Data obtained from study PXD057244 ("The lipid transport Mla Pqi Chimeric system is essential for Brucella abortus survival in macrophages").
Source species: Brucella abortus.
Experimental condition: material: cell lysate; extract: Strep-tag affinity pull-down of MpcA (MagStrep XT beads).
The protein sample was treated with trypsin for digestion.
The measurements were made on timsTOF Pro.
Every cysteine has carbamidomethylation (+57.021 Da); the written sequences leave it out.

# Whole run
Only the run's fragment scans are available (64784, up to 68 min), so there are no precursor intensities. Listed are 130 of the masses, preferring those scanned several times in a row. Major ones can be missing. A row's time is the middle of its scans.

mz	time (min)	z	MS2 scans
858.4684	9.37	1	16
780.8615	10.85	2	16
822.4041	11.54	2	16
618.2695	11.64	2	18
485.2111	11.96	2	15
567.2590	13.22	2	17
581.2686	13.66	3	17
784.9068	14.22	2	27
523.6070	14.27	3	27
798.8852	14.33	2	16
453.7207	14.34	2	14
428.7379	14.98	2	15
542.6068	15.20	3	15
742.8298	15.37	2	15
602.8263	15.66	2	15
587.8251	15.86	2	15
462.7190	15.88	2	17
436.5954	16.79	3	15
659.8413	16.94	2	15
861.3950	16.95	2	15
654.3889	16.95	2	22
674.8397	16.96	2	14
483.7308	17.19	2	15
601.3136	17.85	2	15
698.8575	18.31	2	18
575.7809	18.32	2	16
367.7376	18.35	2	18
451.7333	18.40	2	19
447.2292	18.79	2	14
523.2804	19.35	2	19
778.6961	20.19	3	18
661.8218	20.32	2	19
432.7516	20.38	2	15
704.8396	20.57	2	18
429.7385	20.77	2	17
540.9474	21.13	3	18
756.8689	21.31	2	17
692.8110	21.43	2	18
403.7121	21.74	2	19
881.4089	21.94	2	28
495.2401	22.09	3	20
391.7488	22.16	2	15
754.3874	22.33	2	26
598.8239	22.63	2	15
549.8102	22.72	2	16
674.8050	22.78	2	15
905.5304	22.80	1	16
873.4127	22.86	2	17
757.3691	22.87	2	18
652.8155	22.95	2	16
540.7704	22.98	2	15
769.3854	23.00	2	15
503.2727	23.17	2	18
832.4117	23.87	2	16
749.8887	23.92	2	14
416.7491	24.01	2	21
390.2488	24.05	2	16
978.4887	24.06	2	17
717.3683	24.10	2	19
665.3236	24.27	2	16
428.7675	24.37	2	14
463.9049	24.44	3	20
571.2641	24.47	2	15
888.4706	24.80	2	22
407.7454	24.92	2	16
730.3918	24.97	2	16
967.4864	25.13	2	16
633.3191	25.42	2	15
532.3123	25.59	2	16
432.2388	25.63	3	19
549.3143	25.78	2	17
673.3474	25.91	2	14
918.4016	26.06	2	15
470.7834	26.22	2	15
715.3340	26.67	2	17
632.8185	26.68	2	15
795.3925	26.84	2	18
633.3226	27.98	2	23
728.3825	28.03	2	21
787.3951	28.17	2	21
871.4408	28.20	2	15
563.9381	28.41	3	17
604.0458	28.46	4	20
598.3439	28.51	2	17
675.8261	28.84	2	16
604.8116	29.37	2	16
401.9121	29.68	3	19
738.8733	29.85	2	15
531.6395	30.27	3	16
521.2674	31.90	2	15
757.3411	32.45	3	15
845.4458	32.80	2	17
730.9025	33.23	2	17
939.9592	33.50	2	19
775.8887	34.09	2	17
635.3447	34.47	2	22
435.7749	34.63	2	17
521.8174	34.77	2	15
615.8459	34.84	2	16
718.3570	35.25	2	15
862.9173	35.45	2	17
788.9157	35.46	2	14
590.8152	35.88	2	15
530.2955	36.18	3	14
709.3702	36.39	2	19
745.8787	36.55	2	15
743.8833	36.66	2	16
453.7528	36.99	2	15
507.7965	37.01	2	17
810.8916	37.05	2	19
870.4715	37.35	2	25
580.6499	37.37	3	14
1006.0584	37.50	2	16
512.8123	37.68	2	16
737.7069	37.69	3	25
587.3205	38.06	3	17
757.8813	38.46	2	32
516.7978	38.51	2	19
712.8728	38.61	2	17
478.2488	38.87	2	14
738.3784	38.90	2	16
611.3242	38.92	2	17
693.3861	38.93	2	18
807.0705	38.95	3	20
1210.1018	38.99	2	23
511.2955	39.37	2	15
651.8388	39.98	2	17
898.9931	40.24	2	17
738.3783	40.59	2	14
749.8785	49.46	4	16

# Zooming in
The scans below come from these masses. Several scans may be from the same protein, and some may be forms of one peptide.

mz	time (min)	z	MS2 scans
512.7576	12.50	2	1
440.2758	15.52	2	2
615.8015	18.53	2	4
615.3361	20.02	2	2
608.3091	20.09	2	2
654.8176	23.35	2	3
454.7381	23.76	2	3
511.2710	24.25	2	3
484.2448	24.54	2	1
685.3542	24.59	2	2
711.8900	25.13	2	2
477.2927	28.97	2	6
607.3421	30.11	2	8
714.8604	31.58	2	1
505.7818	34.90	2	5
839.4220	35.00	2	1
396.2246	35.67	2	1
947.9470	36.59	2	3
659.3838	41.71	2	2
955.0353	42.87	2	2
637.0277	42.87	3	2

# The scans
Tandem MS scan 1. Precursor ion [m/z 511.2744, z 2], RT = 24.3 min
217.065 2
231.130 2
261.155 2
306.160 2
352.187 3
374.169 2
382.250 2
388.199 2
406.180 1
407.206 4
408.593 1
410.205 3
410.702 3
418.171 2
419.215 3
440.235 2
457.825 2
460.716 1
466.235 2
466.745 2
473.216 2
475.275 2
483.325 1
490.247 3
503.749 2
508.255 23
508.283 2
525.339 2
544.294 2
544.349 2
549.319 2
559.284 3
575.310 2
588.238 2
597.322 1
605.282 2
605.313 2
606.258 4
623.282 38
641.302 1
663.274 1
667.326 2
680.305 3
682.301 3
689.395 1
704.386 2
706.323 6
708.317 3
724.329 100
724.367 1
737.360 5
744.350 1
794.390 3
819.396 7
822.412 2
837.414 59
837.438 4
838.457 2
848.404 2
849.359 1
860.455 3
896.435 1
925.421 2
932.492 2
Peptide: ALITDTTMR
P(correct): 99%
Protein: Pyruvate carboxylase (pyc, Q57BA2)
Peak identities: 306.16 [y2]; 407.21 [y3]; 508.26 [y4]; 623.28 [y5]; 724.33 [y6]; 837.41 [y7]; 419.22 [y7++]; 490.25 [y4-H2O]; 606.26 [y5-NH3]; 706.32 [y6-H2O]; 819.40 [y7-H2O]; 410.21 [y7-H2O++]; 932.49 [y8-H2O]; 466.75 [y8-H2O++]; 597.32 [b6-H2O]

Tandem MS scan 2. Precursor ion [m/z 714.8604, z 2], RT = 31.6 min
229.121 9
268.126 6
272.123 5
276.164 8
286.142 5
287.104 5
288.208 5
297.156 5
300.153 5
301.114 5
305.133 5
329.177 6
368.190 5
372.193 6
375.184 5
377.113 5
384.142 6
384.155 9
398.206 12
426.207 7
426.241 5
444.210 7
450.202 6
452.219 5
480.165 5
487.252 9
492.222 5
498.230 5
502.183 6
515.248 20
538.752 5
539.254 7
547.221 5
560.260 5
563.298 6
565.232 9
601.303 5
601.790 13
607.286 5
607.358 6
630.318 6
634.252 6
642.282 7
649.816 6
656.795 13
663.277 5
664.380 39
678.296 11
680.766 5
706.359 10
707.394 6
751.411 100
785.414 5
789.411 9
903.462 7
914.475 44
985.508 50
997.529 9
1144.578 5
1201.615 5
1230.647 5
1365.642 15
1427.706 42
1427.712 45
Peptide: LDGGTAYSGAFITR
P(correct): 99%
Protein: Pyruvate carboxylase (pyc, Q57BA2)
Peak identities: 276.16 [y2]; 607.36 [y5]; 664.38 [y6]; 751.41 [y7]; 914.48 [y8]; 985.51 [y9]; 229.12 [b2]; 286.14 [b3]; 444.21 [b5]; 515.25 [b6]; 487.25 [a6]

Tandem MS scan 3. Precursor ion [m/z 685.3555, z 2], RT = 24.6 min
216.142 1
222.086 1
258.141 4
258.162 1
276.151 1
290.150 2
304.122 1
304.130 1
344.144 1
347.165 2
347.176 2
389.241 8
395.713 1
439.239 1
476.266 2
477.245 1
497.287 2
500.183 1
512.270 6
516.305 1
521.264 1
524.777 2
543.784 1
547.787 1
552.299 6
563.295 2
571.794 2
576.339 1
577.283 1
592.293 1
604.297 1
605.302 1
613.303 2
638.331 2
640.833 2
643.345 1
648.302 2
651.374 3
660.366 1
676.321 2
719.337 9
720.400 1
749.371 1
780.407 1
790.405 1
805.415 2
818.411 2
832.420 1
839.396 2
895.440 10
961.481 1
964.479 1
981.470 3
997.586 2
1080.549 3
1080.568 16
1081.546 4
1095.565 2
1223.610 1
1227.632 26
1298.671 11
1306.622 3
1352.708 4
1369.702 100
Peptide: AAFGKDEVYLEK
P(correct): 99%
Protein: Pyruvate carboxylase (pyc, Q57BA2)
Peak identities: 276.15 [y2]; 389.24 [y3]; 552.30 [y4]; 651.37 [y5]; 780.41 [y6]; 895.44 [y7]; 512.27 [y8++]; 1080.55 [y9]; 1227.63 [y10]; 1298.67 [y11]; 290.15 [b3]; 347.18 [b4]; 719.34 [b7]; 818.41 [b8]; 981.47 [b9]; 547.79 [b10++]; 1223.61 [b11]; 258.14 [y2-H2O]; 605.30 [y10-H2O++]; 640.83 [y11-H2O++]; 1369.70 [precursor]; 344.14 [internal DEV]; 1081.55 [y9 isotope]

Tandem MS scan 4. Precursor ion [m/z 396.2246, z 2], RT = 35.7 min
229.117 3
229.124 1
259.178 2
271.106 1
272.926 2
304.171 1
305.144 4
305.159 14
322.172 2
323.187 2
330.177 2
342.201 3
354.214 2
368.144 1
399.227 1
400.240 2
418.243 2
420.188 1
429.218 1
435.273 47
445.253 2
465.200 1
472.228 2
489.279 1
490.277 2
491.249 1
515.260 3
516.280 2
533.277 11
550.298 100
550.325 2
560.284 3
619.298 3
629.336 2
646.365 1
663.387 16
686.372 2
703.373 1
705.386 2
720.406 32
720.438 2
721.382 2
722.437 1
Peptide: AGIDLFR
P(correct): 99%
Protein: Pyruvate carboxylase (pyc, Q57BA2)
Peak identities: 435.27 [y3]; 550.30 [y4]; 663.39 [y5]; 720.41 [y6]; 305.16 [y2-NH3]; 418.24 [y3-NH3]; 533.28 [y4-NH3]; 646.37 [y5-NH3]; 323.19 [y5-H2O++]; 703.37 [y6-NH3]; 229.12 [internal ID]; 342.20 [internal IDL]

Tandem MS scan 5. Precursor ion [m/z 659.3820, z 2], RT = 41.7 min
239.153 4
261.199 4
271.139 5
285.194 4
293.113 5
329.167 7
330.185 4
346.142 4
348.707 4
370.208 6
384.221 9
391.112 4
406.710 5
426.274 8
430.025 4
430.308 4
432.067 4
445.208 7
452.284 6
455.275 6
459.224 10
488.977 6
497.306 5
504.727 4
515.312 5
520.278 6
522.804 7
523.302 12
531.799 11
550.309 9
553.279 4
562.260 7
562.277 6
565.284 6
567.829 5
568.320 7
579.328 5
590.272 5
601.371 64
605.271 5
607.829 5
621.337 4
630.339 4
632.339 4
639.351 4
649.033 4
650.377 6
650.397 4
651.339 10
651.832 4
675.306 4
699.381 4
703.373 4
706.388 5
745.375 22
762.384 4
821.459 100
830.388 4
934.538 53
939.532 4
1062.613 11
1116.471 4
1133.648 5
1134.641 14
Peptide: LAAQIGYPLMLK
P(correct): 90%
Protein: Pyruvate carboxylase (pyc, Q57BA2)
Peak identities: 601.37 [y5]; 821.46 [y7]; 934.54 [y8]; 1062.61 [y9]; 531.80 [y9++]; 1133.65 [y10]; 384.22 [b4]; 497.31 [b5]; 523.30 [y9-NH3++]; 699.38 [b7-H2O]; 650.38 [precursor-H2O++]; 271.14 [internal AAQ]; 370.21 [internal AQIG]

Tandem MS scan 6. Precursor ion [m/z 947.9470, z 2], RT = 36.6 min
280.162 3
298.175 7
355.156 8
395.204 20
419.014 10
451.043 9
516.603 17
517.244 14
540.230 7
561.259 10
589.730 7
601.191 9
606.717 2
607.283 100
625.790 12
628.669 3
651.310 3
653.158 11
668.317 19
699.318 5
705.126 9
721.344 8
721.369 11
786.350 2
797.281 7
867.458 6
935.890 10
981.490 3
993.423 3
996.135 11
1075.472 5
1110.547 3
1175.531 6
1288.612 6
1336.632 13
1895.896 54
Peptide: ITTEDPEQNFIPDYGR
P(correct): 90%
Protein: Pyruvate carboxylase (pyc, Q57BA2)
Peak identities: 395.20 [y3]; 607.28 [y5]; 981.49 [y8]; 668.32 [y11++]; 786.35 [b7]; 1175.53 [b10]; 1288.61 [b11]; 298.18 [b3-H2O]

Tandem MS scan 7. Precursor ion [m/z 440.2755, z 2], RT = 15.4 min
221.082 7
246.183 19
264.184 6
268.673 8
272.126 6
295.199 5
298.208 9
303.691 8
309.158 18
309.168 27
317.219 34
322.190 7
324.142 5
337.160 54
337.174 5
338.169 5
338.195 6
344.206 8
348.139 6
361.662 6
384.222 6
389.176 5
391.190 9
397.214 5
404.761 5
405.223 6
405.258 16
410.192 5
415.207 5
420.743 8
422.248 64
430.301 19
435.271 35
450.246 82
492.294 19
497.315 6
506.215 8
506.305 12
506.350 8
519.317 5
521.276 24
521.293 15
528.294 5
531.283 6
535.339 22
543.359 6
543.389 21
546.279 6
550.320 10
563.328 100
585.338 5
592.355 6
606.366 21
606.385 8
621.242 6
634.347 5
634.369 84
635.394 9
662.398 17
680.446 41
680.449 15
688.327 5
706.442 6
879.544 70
Peptide: AGAHIIAVK
P(correct): 99%
Protein: Pyruvate carboxylase (pyc, Q57BA2)
Peak identities: 246.18 [y2]; 317.22 [y3]; 430.30 [y4]; 543.39 [y5]; 680.45 [y6]; 404.76 [y8++]; 337.16 [b4]; 450.25 [b5]; 563.33 [b6]; 634.37 [b7]; 309.17 [a4]; 422.25 [a5]; 535.34 [a6]; 879.54 [precursor]; 322.19 [internal AHI]; 435.27 [internal AHII]

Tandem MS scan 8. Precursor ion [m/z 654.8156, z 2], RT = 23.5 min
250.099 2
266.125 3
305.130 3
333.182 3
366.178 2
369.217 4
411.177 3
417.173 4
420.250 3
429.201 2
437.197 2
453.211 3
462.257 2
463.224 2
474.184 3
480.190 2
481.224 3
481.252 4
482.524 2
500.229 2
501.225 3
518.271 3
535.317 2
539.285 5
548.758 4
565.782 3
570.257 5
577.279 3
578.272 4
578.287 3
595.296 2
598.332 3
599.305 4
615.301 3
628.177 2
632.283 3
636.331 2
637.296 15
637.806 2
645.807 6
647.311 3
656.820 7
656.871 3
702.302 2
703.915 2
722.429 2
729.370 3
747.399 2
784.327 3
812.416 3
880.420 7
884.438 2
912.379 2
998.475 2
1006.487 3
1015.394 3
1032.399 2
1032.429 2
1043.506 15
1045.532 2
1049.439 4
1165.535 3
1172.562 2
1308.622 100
Peptide: HQYAAFESDLK
P(correct): 90%
Protein: Pyruvate carboxylase (pyc, Q57BA2)
Peak identities: 462.26 [y4]; 1043.51 [y9]; 266.13 [b2]; 500.23 [b4]; 1049.44 [b9]; 577.28 [y10-H2O++]; 411.18 [b3-H2O]; 1032.40 [b9-NH3]; 645.81 [precursor-H2O++]; 1308.62 [precursor]

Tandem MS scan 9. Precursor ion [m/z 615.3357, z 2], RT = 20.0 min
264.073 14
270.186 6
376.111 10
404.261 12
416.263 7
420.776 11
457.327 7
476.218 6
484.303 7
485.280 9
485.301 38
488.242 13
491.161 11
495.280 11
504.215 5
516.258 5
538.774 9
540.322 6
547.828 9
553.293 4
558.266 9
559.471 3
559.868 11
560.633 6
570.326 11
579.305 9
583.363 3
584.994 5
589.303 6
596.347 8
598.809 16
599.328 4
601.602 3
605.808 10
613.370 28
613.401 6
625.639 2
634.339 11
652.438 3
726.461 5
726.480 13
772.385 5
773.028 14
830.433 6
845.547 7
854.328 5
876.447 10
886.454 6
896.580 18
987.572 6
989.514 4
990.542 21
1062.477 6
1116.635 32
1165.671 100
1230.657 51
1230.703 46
Peptide: DM[Oxidation]AGLLKPAAAR
P(correct): 90%
Protein: Pyruvate carboxylase (pyc, Q57BA2)
Peak identities: 485.28 [y5]; 613.37 [y6]; 726.46 [y7]; 896.58 [y9]; 484.30 [y10++]; 504.22 [b5]; 596.35 [y6-NH3]; 553.29 [b6-CH4SO]; 476.22 [a5]

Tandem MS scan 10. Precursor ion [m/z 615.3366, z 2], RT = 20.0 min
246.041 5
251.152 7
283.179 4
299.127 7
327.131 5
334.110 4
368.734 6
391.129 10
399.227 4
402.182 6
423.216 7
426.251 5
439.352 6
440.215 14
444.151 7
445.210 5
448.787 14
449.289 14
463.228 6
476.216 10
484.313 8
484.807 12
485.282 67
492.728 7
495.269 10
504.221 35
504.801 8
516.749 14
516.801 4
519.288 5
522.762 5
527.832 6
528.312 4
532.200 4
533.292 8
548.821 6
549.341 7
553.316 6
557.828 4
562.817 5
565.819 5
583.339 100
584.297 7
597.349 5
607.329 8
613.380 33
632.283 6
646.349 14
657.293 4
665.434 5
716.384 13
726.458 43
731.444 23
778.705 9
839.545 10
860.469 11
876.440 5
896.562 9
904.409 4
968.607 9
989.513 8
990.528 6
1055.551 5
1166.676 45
The same precursor as scan 9 and at about the same time. The peaks in common include that scan's b5, y5, y6, y7, y9 and y10++.
Peptide: DM[Oxidation]AGLLKPAAAR
P(correct): 99%
Protein: Pyruvate carboxylase (pyc, Q57BA2)
Peak identities: 485.28 [y5]; 613.38 [y6]; 726.46 [y7]; 839.55 [y8]; 896.56 [y9]; 448.79 [y9++]; 484.31 [y10++]; 557.83 [y11++]; 334.11 [b3]; 391.13 [b4]; 504.22 [b5]; 1055.55 [b11]; 327.13 [b4-CH4SO]; 440.22 [b5-CH4SO]; 476.22 [a5]; 583.34 [precursor-CH4SO++]; 449.29 [y9++ isotope]

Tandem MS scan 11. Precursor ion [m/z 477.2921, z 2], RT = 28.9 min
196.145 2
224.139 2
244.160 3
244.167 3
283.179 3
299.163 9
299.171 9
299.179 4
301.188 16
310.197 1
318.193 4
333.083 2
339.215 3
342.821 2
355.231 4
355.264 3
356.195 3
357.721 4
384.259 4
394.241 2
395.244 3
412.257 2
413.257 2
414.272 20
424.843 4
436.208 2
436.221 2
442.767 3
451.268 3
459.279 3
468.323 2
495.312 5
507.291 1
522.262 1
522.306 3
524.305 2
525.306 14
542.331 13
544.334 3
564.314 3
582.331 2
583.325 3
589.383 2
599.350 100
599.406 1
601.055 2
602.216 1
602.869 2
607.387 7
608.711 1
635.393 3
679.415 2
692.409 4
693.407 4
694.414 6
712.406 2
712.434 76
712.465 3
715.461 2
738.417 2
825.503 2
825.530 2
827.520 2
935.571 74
Peptide: QLLGQLGPK
P(correct): 99%
Protein: Pyruvate carboxylase (pyc, Q57BA2)
Peak identities: 244.17 [y2]; 301.19 [y3]; 414.27 [y4]; 542.33 [y5]; 599.35 [y6]; 712.43 [y7]; 825.53 [y8]; 413.26 [y8++]; 355.23 [b3]; 412.26 [b4]; 283.18 [y3-H2O]; 525.31 [y5-NH3]; 582.33 [y6-NH3]; 224.14 [b2-H2O]; 394.24 [b4-H2O]; 522.31 [b5-H2O]; 635.39 [b6-H2O]; 692.41 [b7-H2O]; 384.26 [a4]; 299.17 [internal LGQ]; 356.20 [internal GQLG]

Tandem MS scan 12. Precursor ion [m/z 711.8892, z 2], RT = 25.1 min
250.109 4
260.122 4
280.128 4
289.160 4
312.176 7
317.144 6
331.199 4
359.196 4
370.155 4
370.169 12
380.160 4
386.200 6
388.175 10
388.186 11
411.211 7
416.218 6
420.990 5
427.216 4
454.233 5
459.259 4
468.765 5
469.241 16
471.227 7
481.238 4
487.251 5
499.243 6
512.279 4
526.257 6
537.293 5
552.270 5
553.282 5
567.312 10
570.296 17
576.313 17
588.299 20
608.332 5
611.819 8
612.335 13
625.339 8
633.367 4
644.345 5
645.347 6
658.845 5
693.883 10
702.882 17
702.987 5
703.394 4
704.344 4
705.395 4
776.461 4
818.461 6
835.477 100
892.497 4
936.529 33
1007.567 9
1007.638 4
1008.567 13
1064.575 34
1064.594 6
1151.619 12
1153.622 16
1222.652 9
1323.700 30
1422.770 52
Peptide: VTASGATPLEAIHR
P(correct): 99%
Protein: Pyruvate carboxylase (pyc, Q57BA2)
Peak identities: 312.18 [y2]; 625.34 [y5]; 835.48 [y7]; 936.53 [y8]; 468.77 [y8++]; 1007.57 [y9]; 1064.58 [y10]; 1151.62 [y11]; 576.31 [y11++]; 1222.65 [y12]; 611.82 [y12++]; 1323.70 [y13]; 359.20 [b4]; 416.22 [b5]; 487.25 [b6]; 588.30 [b7]; 818.46 [y7-NH3]; 567.31 [y11-H2O++]; 469.24 [b6-H2O]; 570.30 [b7-H2O]; 331.20 [a4]; 459.26 [a6]; 702.88 [precursor-H2O++]; 1422.77 [precursor]; 260.12 [internal TAS]; 317.14 [internal TASG]

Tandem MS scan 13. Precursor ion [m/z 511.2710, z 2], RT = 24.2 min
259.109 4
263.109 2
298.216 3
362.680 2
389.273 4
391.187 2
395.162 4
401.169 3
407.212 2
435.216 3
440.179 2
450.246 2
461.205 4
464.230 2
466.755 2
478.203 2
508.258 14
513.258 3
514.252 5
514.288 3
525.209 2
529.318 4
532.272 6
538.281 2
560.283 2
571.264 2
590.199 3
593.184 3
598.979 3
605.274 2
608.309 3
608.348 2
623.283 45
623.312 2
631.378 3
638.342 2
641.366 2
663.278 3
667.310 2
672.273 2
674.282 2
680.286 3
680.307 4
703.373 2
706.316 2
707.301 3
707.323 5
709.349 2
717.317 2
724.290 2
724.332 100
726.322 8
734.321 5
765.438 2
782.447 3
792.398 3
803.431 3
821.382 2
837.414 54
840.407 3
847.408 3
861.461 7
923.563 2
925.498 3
Same precursor as scan 1 and at about the same time. Recurring here: scan 1's y3, y4, y5, y6 and y7.
Peptide: ALITDTTMR
P(correct): 99%
Protein: Pyruvate carboxylase (pyc, Q57BA2)
Peak identities: 407.21 [y3]; 508.26 [y4]; 623.28 [y5]; 724.33 [y6]; 837.41 [y7]; 298.22 [b3]; 514.29 [b5]; 605.27 [y5-H2O]; 706.32 [y6-H2O]; 707.30 [y6-NH3]; 466.76 [y8-H2O++]

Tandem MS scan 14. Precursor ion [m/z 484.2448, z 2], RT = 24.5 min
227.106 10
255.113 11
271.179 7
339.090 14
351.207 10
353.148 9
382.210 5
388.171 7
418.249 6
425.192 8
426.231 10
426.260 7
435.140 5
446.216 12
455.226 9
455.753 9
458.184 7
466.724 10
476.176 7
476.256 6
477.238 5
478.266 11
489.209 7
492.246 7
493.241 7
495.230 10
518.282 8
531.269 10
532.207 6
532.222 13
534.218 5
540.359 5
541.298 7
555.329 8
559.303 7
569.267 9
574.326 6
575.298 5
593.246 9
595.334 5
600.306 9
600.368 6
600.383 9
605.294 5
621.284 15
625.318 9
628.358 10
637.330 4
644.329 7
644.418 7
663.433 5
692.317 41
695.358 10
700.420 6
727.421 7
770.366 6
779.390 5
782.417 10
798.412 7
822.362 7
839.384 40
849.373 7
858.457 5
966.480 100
Peptide: KFAEWMR
P(correct): 95%
Protein: Pyruvate carboxylase (pyc, Q57BA2)
Peak identities: 492.25 [y3]; 621.28 [y4]; 692.32 [y5]; 839.38 [y6]; 476.26 [b4]; 822.36 [y6-NH3]; 644.33 [b5-H2O]

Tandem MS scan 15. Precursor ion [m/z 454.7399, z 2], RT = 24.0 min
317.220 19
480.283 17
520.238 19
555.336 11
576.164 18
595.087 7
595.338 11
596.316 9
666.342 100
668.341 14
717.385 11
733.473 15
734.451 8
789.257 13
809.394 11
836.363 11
Peptide: ELADYGLK
P(correct): 90%
Protein: Pyruvate carboxylase (pyc, Q57BA2)
Peak identities: 317.22 [y3]; 480.28 [y4]; 666.34 [y6]

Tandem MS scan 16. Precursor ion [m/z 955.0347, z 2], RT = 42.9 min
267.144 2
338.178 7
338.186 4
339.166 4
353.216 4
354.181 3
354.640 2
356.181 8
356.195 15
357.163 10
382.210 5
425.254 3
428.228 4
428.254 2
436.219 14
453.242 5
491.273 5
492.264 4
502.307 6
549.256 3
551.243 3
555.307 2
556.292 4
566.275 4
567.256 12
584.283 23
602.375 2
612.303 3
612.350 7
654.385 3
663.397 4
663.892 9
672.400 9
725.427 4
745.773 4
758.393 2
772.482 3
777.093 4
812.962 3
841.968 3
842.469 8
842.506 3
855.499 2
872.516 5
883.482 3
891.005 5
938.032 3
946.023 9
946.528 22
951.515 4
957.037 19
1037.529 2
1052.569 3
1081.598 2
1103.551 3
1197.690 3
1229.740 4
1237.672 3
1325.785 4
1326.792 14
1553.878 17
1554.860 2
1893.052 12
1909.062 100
Peptide: QVGAPMPGVISTVAVVAGQK
P(correct): 90%
Protein: Pyruvate carboxylase (pyc, Q57BA2)
Peak identities: 502.31 [y5]; 672.40 [y7]; 872.52 [y9]; 1325.79 [y14]; 663.40 [y14++]; 1553.88 [y16]; 812.96 [y17++]; 891.01 [y19++]; 356.20 [b4]; 453.24 [b5]; 584.28 [b6]; 1037.53 [b11]; 1237.67 [b13]; 855.50 [y9-NH3]; 654.39 [y14-H2O++]; 267.14 [b3-H2O]; 338.19 [b4-H2O]; 339.17 [b4-NH3]; 436.22 [b5-NH3]; 566.28 [b6-H2O]; 567.26 [b6-NH3]; 425.25 [a5]; 556.29 [a6]; 946.02 [precursor-H2O++]; 946.53 [precursor-NH3++]; 1909.06 [precursor]; 357.16 [internal GAPM]

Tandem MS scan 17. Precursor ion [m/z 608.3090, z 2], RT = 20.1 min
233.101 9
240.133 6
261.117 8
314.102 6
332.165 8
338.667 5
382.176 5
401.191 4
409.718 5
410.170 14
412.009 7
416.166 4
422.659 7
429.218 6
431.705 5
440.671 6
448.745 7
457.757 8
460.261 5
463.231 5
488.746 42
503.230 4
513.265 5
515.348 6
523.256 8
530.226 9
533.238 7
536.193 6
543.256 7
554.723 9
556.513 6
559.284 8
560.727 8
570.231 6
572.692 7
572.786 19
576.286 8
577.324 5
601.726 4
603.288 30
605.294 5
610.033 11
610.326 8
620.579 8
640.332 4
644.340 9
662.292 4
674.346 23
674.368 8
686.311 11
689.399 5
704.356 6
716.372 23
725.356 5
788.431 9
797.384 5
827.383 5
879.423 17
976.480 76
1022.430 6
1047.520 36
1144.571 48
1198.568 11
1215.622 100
Peptide: APAPYLNDAQR
P(correct): 99%
Protein: Pyruvate carboxylase (pyc, Q57BA2)
Peak identities: 603.29 [y5]; 716.37 [y6]; 879.42 [y7]; 976.48 [y8]; 488.75 [y8++]; 1047.52 [y9]; 1144.57 [y10]; 572.79 [y10++]; 240.13 [b3]; 431.71 [y7-NH3++]

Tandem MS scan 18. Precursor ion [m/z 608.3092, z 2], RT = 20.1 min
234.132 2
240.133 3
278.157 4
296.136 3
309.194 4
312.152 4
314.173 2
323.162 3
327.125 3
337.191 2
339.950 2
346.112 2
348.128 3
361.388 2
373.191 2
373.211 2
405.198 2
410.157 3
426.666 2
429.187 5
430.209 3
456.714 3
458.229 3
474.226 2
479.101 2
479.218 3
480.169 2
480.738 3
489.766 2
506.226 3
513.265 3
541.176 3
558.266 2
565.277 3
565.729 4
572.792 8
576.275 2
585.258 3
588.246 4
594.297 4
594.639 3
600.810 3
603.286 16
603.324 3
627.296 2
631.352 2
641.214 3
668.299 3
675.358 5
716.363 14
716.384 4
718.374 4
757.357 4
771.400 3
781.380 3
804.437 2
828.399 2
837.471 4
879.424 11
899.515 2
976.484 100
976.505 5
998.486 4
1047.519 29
Same precursor as scan 17 and at about the same time. Recurring here: that scan's b3, y5, y6, y7, y8, y9 and y10++.
Peptide: APAPYLNDAQR
P(correct): 99%
Protein: Pyruvate carboxylase (pyc, Q57BA2)
Peak identities: 603.29 [y5]; 716.36 [y6]; 879.42 [y7]; 976.48 [y8]; 1047.52 [y9]; 572.79 [y10++]; 240.13 [b3]; 337.19 [b4]; 309.19 [a4]; 506.23 [internal YLND]

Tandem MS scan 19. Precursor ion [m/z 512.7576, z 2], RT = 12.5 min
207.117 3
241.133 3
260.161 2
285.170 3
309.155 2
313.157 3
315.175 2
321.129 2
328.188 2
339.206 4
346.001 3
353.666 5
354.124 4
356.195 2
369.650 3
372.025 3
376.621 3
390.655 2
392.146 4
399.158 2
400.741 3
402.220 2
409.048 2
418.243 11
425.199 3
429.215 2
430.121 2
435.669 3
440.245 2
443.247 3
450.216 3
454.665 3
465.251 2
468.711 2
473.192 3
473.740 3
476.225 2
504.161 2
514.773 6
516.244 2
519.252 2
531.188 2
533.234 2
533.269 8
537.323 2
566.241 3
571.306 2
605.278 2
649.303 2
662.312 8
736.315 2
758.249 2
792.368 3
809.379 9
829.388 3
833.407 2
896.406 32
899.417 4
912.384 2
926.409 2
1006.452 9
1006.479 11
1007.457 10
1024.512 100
Peptide: KSFEDSVGR
P(correct): 95%
Protein: Pyruvate carboxylase (pyc, Q57BA2)
Peak identities: 418.24 [y4]; 533.27 [y5]; 662.31 [y6]; 809.38 [y7]; 896.41 [y8]; 516.24 [y5-NH3]; 1024.51 [precursor]; 392.15 [internal FED]

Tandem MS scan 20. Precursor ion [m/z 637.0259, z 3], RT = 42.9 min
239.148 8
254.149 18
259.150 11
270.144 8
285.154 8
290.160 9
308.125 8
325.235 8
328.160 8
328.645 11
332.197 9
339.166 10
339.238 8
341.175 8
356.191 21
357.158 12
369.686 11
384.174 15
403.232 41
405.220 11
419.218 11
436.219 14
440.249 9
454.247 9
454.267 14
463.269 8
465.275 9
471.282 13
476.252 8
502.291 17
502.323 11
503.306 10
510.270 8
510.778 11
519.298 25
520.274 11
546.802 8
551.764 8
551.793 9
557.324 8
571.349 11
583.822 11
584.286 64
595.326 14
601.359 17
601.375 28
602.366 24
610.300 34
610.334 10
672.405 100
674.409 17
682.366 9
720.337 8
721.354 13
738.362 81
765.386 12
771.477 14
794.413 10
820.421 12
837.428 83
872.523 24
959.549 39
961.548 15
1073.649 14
The same neutral mass as scan 16, at another charge and at about the same time. The peaks in common include that scan's b4, b6, y7 and y9.
Peptide: QVGAPMPGVISTVAVVAGQK
P(correct): 99%
Protein: Pyruvate carboxylase (pyc, Q57BA2)
Peak identities: 332.20 [y3]; 403.23 [y4]; 502.29 [y5]; 601.36 [y6]; 672.41 [y7]; 771.48 [y8]; 872.52 [y9]; 959.55 [y10]; 285.15 [b3]; 356.19 [b4]; 584.29 [b6]; 738.36 [b8]; 837.43 [b9]; 471.28 [y10-H2O++]; 339.17 [b4-NH3]; 436.22 [b5-NH3]; 720.34 [b8-H2O]; 254.15 [internal PGV]; 357.16 [internal GAPM]; 454.27 [internal PGVIS]; 595.33 [internal PMPGVI]

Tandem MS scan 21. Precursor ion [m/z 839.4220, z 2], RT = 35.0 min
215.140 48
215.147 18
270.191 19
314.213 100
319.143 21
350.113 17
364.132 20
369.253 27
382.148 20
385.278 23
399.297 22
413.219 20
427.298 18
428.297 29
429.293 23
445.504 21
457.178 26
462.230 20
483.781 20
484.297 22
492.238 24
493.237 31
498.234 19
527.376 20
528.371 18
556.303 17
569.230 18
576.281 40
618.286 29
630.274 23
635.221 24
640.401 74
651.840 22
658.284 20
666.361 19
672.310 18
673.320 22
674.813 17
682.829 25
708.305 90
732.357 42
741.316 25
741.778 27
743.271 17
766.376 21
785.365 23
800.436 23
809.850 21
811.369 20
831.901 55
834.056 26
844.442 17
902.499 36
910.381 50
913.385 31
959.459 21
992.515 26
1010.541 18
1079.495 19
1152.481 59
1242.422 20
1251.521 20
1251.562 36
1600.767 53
Peptide: TLVIVNQAMSETDEK
P(correct): 99%
Protein: Pyruvate carboxylase (pyc, Q57BA2)
Peak identities: 492.24 [y4]; 708.31 [y6]; 910.38 [y8]; 1152.48 [y10]; 1251.56 [y11]; 682.83 [y12++]; 732.36 [y13++]; 215.14 [b2]; 314.21 [b3]; 427.30 [b4]; 640.40 [b6]; 399.30 [a4]; 413.22 [internal VNQA]

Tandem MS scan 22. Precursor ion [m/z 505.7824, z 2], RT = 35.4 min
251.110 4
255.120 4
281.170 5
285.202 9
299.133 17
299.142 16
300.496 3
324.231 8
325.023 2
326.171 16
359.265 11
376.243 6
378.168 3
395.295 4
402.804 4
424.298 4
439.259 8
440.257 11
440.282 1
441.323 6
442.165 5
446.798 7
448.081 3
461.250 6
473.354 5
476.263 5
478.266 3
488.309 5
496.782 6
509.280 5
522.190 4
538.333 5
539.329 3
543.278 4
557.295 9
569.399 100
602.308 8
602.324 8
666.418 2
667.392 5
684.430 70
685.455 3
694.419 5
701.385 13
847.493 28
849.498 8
Peptide: YYDPLLVK
P(correct): 99%
Protein: Pyruvate carboxylase (pyc, Q57BA2)
Peak identities: 359.27 [y3]; 569.40 [y5]; 285.20 [y5++]; 684.43 [y6]; 847.49 [y7]; 442.17 [b3]; 666.42 [y6-H2O]; 667.39 [y6-NH3]; 299.14 [a2]; 496.78 [precursor-H2O++]; 324.23 [internal PLL]; 326.17 [internal DPL]

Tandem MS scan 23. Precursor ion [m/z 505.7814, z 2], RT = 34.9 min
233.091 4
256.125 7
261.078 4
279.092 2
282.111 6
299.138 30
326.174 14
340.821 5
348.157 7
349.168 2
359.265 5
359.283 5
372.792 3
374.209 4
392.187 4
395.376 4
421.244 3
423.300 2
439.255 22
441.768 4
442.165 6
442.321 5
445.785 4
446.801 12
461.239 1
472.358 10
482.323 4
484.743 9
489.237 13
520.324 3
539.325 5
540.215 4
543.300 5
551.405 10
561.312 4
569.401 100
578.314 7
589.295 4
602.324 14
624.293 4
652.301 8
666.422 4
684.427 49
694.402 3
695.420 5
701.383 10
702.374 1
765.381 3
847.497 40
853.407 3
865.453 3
Same precursor as scan 22 and at about the same time. The peaks in common include scan 22's b3, y3, y5, y6 and y7.
Peptide: YYDPLLVK
P(correct): 99%
Protein: Pyruvate carboxylase (pyc, Q57BA2)
Peak identities: 359.27 [y3]; 472.36 [y4]; 569.40 [y5]; 684.43 [y6]; 847.50 [y7]; 442.17 [b3]; 652.30 [b5]; 765.38 [b6]; 666.42 [y6-H2O]; 299.14 [a2]; 326.17 [internal DPL]; 423.30 [internal PLLV]; 439.26 [internal DPLL]; 489.24 [internal YDPL]

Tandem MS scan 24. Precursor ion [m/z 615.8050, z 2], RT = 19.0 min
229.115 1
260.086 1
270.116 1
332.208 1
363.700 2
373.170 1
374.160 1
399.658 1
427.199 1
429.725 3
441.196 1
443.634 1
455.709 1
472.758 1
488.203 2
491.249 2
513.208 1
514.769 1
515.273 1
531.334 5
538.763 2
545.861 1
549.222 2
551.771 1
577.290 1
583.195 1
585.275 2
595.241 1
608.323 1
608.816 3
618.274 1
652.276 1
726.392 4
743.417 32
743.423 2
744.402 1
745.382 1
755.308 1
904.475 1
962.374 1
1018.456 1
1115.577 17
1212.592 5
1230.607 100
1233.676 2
Peptide: DSGLDPDSIRR
P(correct): 99%
Protein: Pyruvate carboxylase (pyc, Q57BA2)
Peak identities: 531.33 [y4]; 743.42 [y6]; 429.73 [y7++]; 514.77 [y9++]; 1115.58 [y10]; 260.09 [b3]; 373.17 [b4]; 488.20 [b5]; 726.39 [y6-NH3]; 363.70 [y6-NH3++]; 1230.61 [precursor]; 441.20 [internal LDPD]; 515.27 [y9++ isotope]

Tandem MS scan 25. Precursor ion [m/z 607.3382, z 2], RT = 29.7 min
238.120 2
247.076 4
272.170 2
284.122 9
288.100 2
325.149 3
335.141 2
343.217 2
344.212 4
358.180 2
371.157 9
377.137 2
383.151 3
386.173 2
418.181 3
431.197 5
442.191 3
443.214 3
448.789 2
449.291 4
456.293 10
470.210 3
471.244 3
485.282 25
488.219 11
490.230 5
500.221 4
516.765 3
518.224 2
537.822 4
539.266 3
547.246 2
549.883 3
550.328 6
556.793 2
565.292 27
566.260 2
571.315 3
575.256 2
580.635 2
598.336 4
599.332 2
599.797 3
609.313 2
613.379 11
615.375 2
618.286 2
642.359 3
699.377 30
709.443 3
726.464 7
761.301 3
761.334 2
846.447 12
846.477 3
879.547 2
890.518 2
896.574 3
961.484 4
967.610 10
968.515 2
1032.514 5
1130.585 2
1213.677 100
Relative to scan 9, the neutral mass is about 15.99 Da lighter. Shared peaks include that scan's y5, y6, y7 and y9. Moved by the same mass: scan 9's b5 to 488.22.
Peptide: DMAGLLKPAAAR
P(correct): 99%
Protein: Pyruvate carboxylase (pyc, Q57BA2)
Peak identities: 485.28 [y5]; 613.38 [y6]; 726.46 [y7]; 896.57 [y9]; 448.79 [y9++]; 967.61 [y10]; 247.08 [b2]; 488.22 [b5]; 709.44 [y7-NH3]; 879.55 [y9-NH3]; 470.21 [b5-H2O]; 598.34 [precursor-H2O++]; 1213.68 [precursor]

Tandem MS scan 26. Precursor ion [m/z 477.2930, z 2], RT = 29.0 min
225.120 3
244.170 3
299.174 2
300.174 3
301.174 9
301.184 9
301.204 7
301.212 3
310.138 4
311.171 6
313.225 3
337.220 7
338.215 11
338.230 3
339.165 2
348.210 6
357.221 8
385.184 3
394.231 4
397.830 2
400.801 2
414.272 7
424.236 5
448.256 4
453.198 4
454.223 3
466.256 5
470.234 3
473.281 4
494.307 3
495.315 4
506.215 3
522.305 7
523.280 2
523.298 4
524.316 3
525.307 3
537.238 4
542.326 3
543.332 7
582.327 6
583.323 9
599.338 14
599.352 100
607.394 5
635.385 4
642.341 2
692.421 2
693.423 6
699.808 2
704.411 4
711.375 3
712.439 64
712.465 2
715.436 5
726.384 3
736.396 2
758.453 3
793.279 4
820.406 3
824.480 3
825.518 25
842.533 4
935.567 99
Same precursor as scan 11 and at about the same time. The peaks in common include that scan's y2, y3, y4, y5, y6, y7 and y8.
Peptide: QLLGQLGPK
P(correct): 99%
Protein: Pyruvate carboxylase (pyc, Q57BA2)
Peak identities: 244.17 [y2]; 301.18 [y3]; 414.27 [y4]; 542.33 [y5]; 599.35 [y6]; 300.17 [y6++]; 712.44 [y7]; 825.52 [y8]; 525.31 [y5-NH3]; 582.33 [y6-NH3]; 348.21 [y7-NH3++]; 225.12 [b2-NH3]; 337.22 [b3-H2O]; 522.31 [b5-H2O]; 523.28 [b5-NH3]; 635.39 [b6-H2O]; 692.42 [b7-H2O]; 299.17 [internal LGQ]

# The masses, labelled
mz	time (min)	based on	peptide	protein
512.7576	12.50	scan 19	KSFEDSVGR	pyc
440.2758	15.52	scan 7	AGAHIIAVK	pyc
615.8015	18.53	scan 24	DSGLDPDSIRR	pyc
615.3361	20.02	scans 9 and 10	DM[Oxidation]AGLLKPAAAR	pyc
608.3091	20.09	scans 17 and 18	APAPYLNDAQR	pyc
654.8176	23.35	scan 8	HQYAAFESDLK	pyc
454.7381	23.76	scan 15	ELADYGLK	pyc
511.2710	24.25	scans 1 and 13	ALITDTTMR	pyc
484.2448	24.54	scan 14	KFAEWMR	pyc
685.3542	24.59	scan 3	AAFGKDEVYLEK	pyc
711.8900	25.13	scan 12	VTASGATPLEAIHR	pyc
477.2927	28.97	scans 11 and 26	QLLGQLGPK	pyc
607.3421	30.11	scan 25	DMAGLLKPAAAR	pyc
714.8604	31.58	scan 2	LDGGTAYSGAFITR	pyc
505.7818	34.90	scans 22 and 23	YYDPLLVK	pyc
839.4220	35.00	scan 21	TLVIVNQAMSETDEK	pyc
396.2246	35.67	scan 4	AGIDLFR	pyc
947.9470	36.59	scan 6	ITTEDPEQNFIPDYGR	pyc
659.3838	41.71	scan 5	LAAQIGYPLMLK	pyc
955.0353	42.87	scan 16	QVGAPMPGVISTVAVVAGQK	pyc
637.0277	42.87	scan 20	QVGAPMPGVISTVAVVAGQK	pyc

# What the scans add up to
- Scans 1, 2, 3, 4, 5, 6, 7, 8, 9, 10, 11, 12, 13, 14, 15, 16, 17, 18, 19, 20, 21, 22, 23, 24, 25 and 26: 19 peptides of Pyruvate carboxylase (pyc, Q57BA2). These scans cover residues 160-171, 203-214, 255-265, 267-274, 359-374, 388-423, 525-540, 545-553, 651-657, 715-735, 804-814, 824-834, 971-979, 1036-1050 and 1090-1109 of its 1158 residues.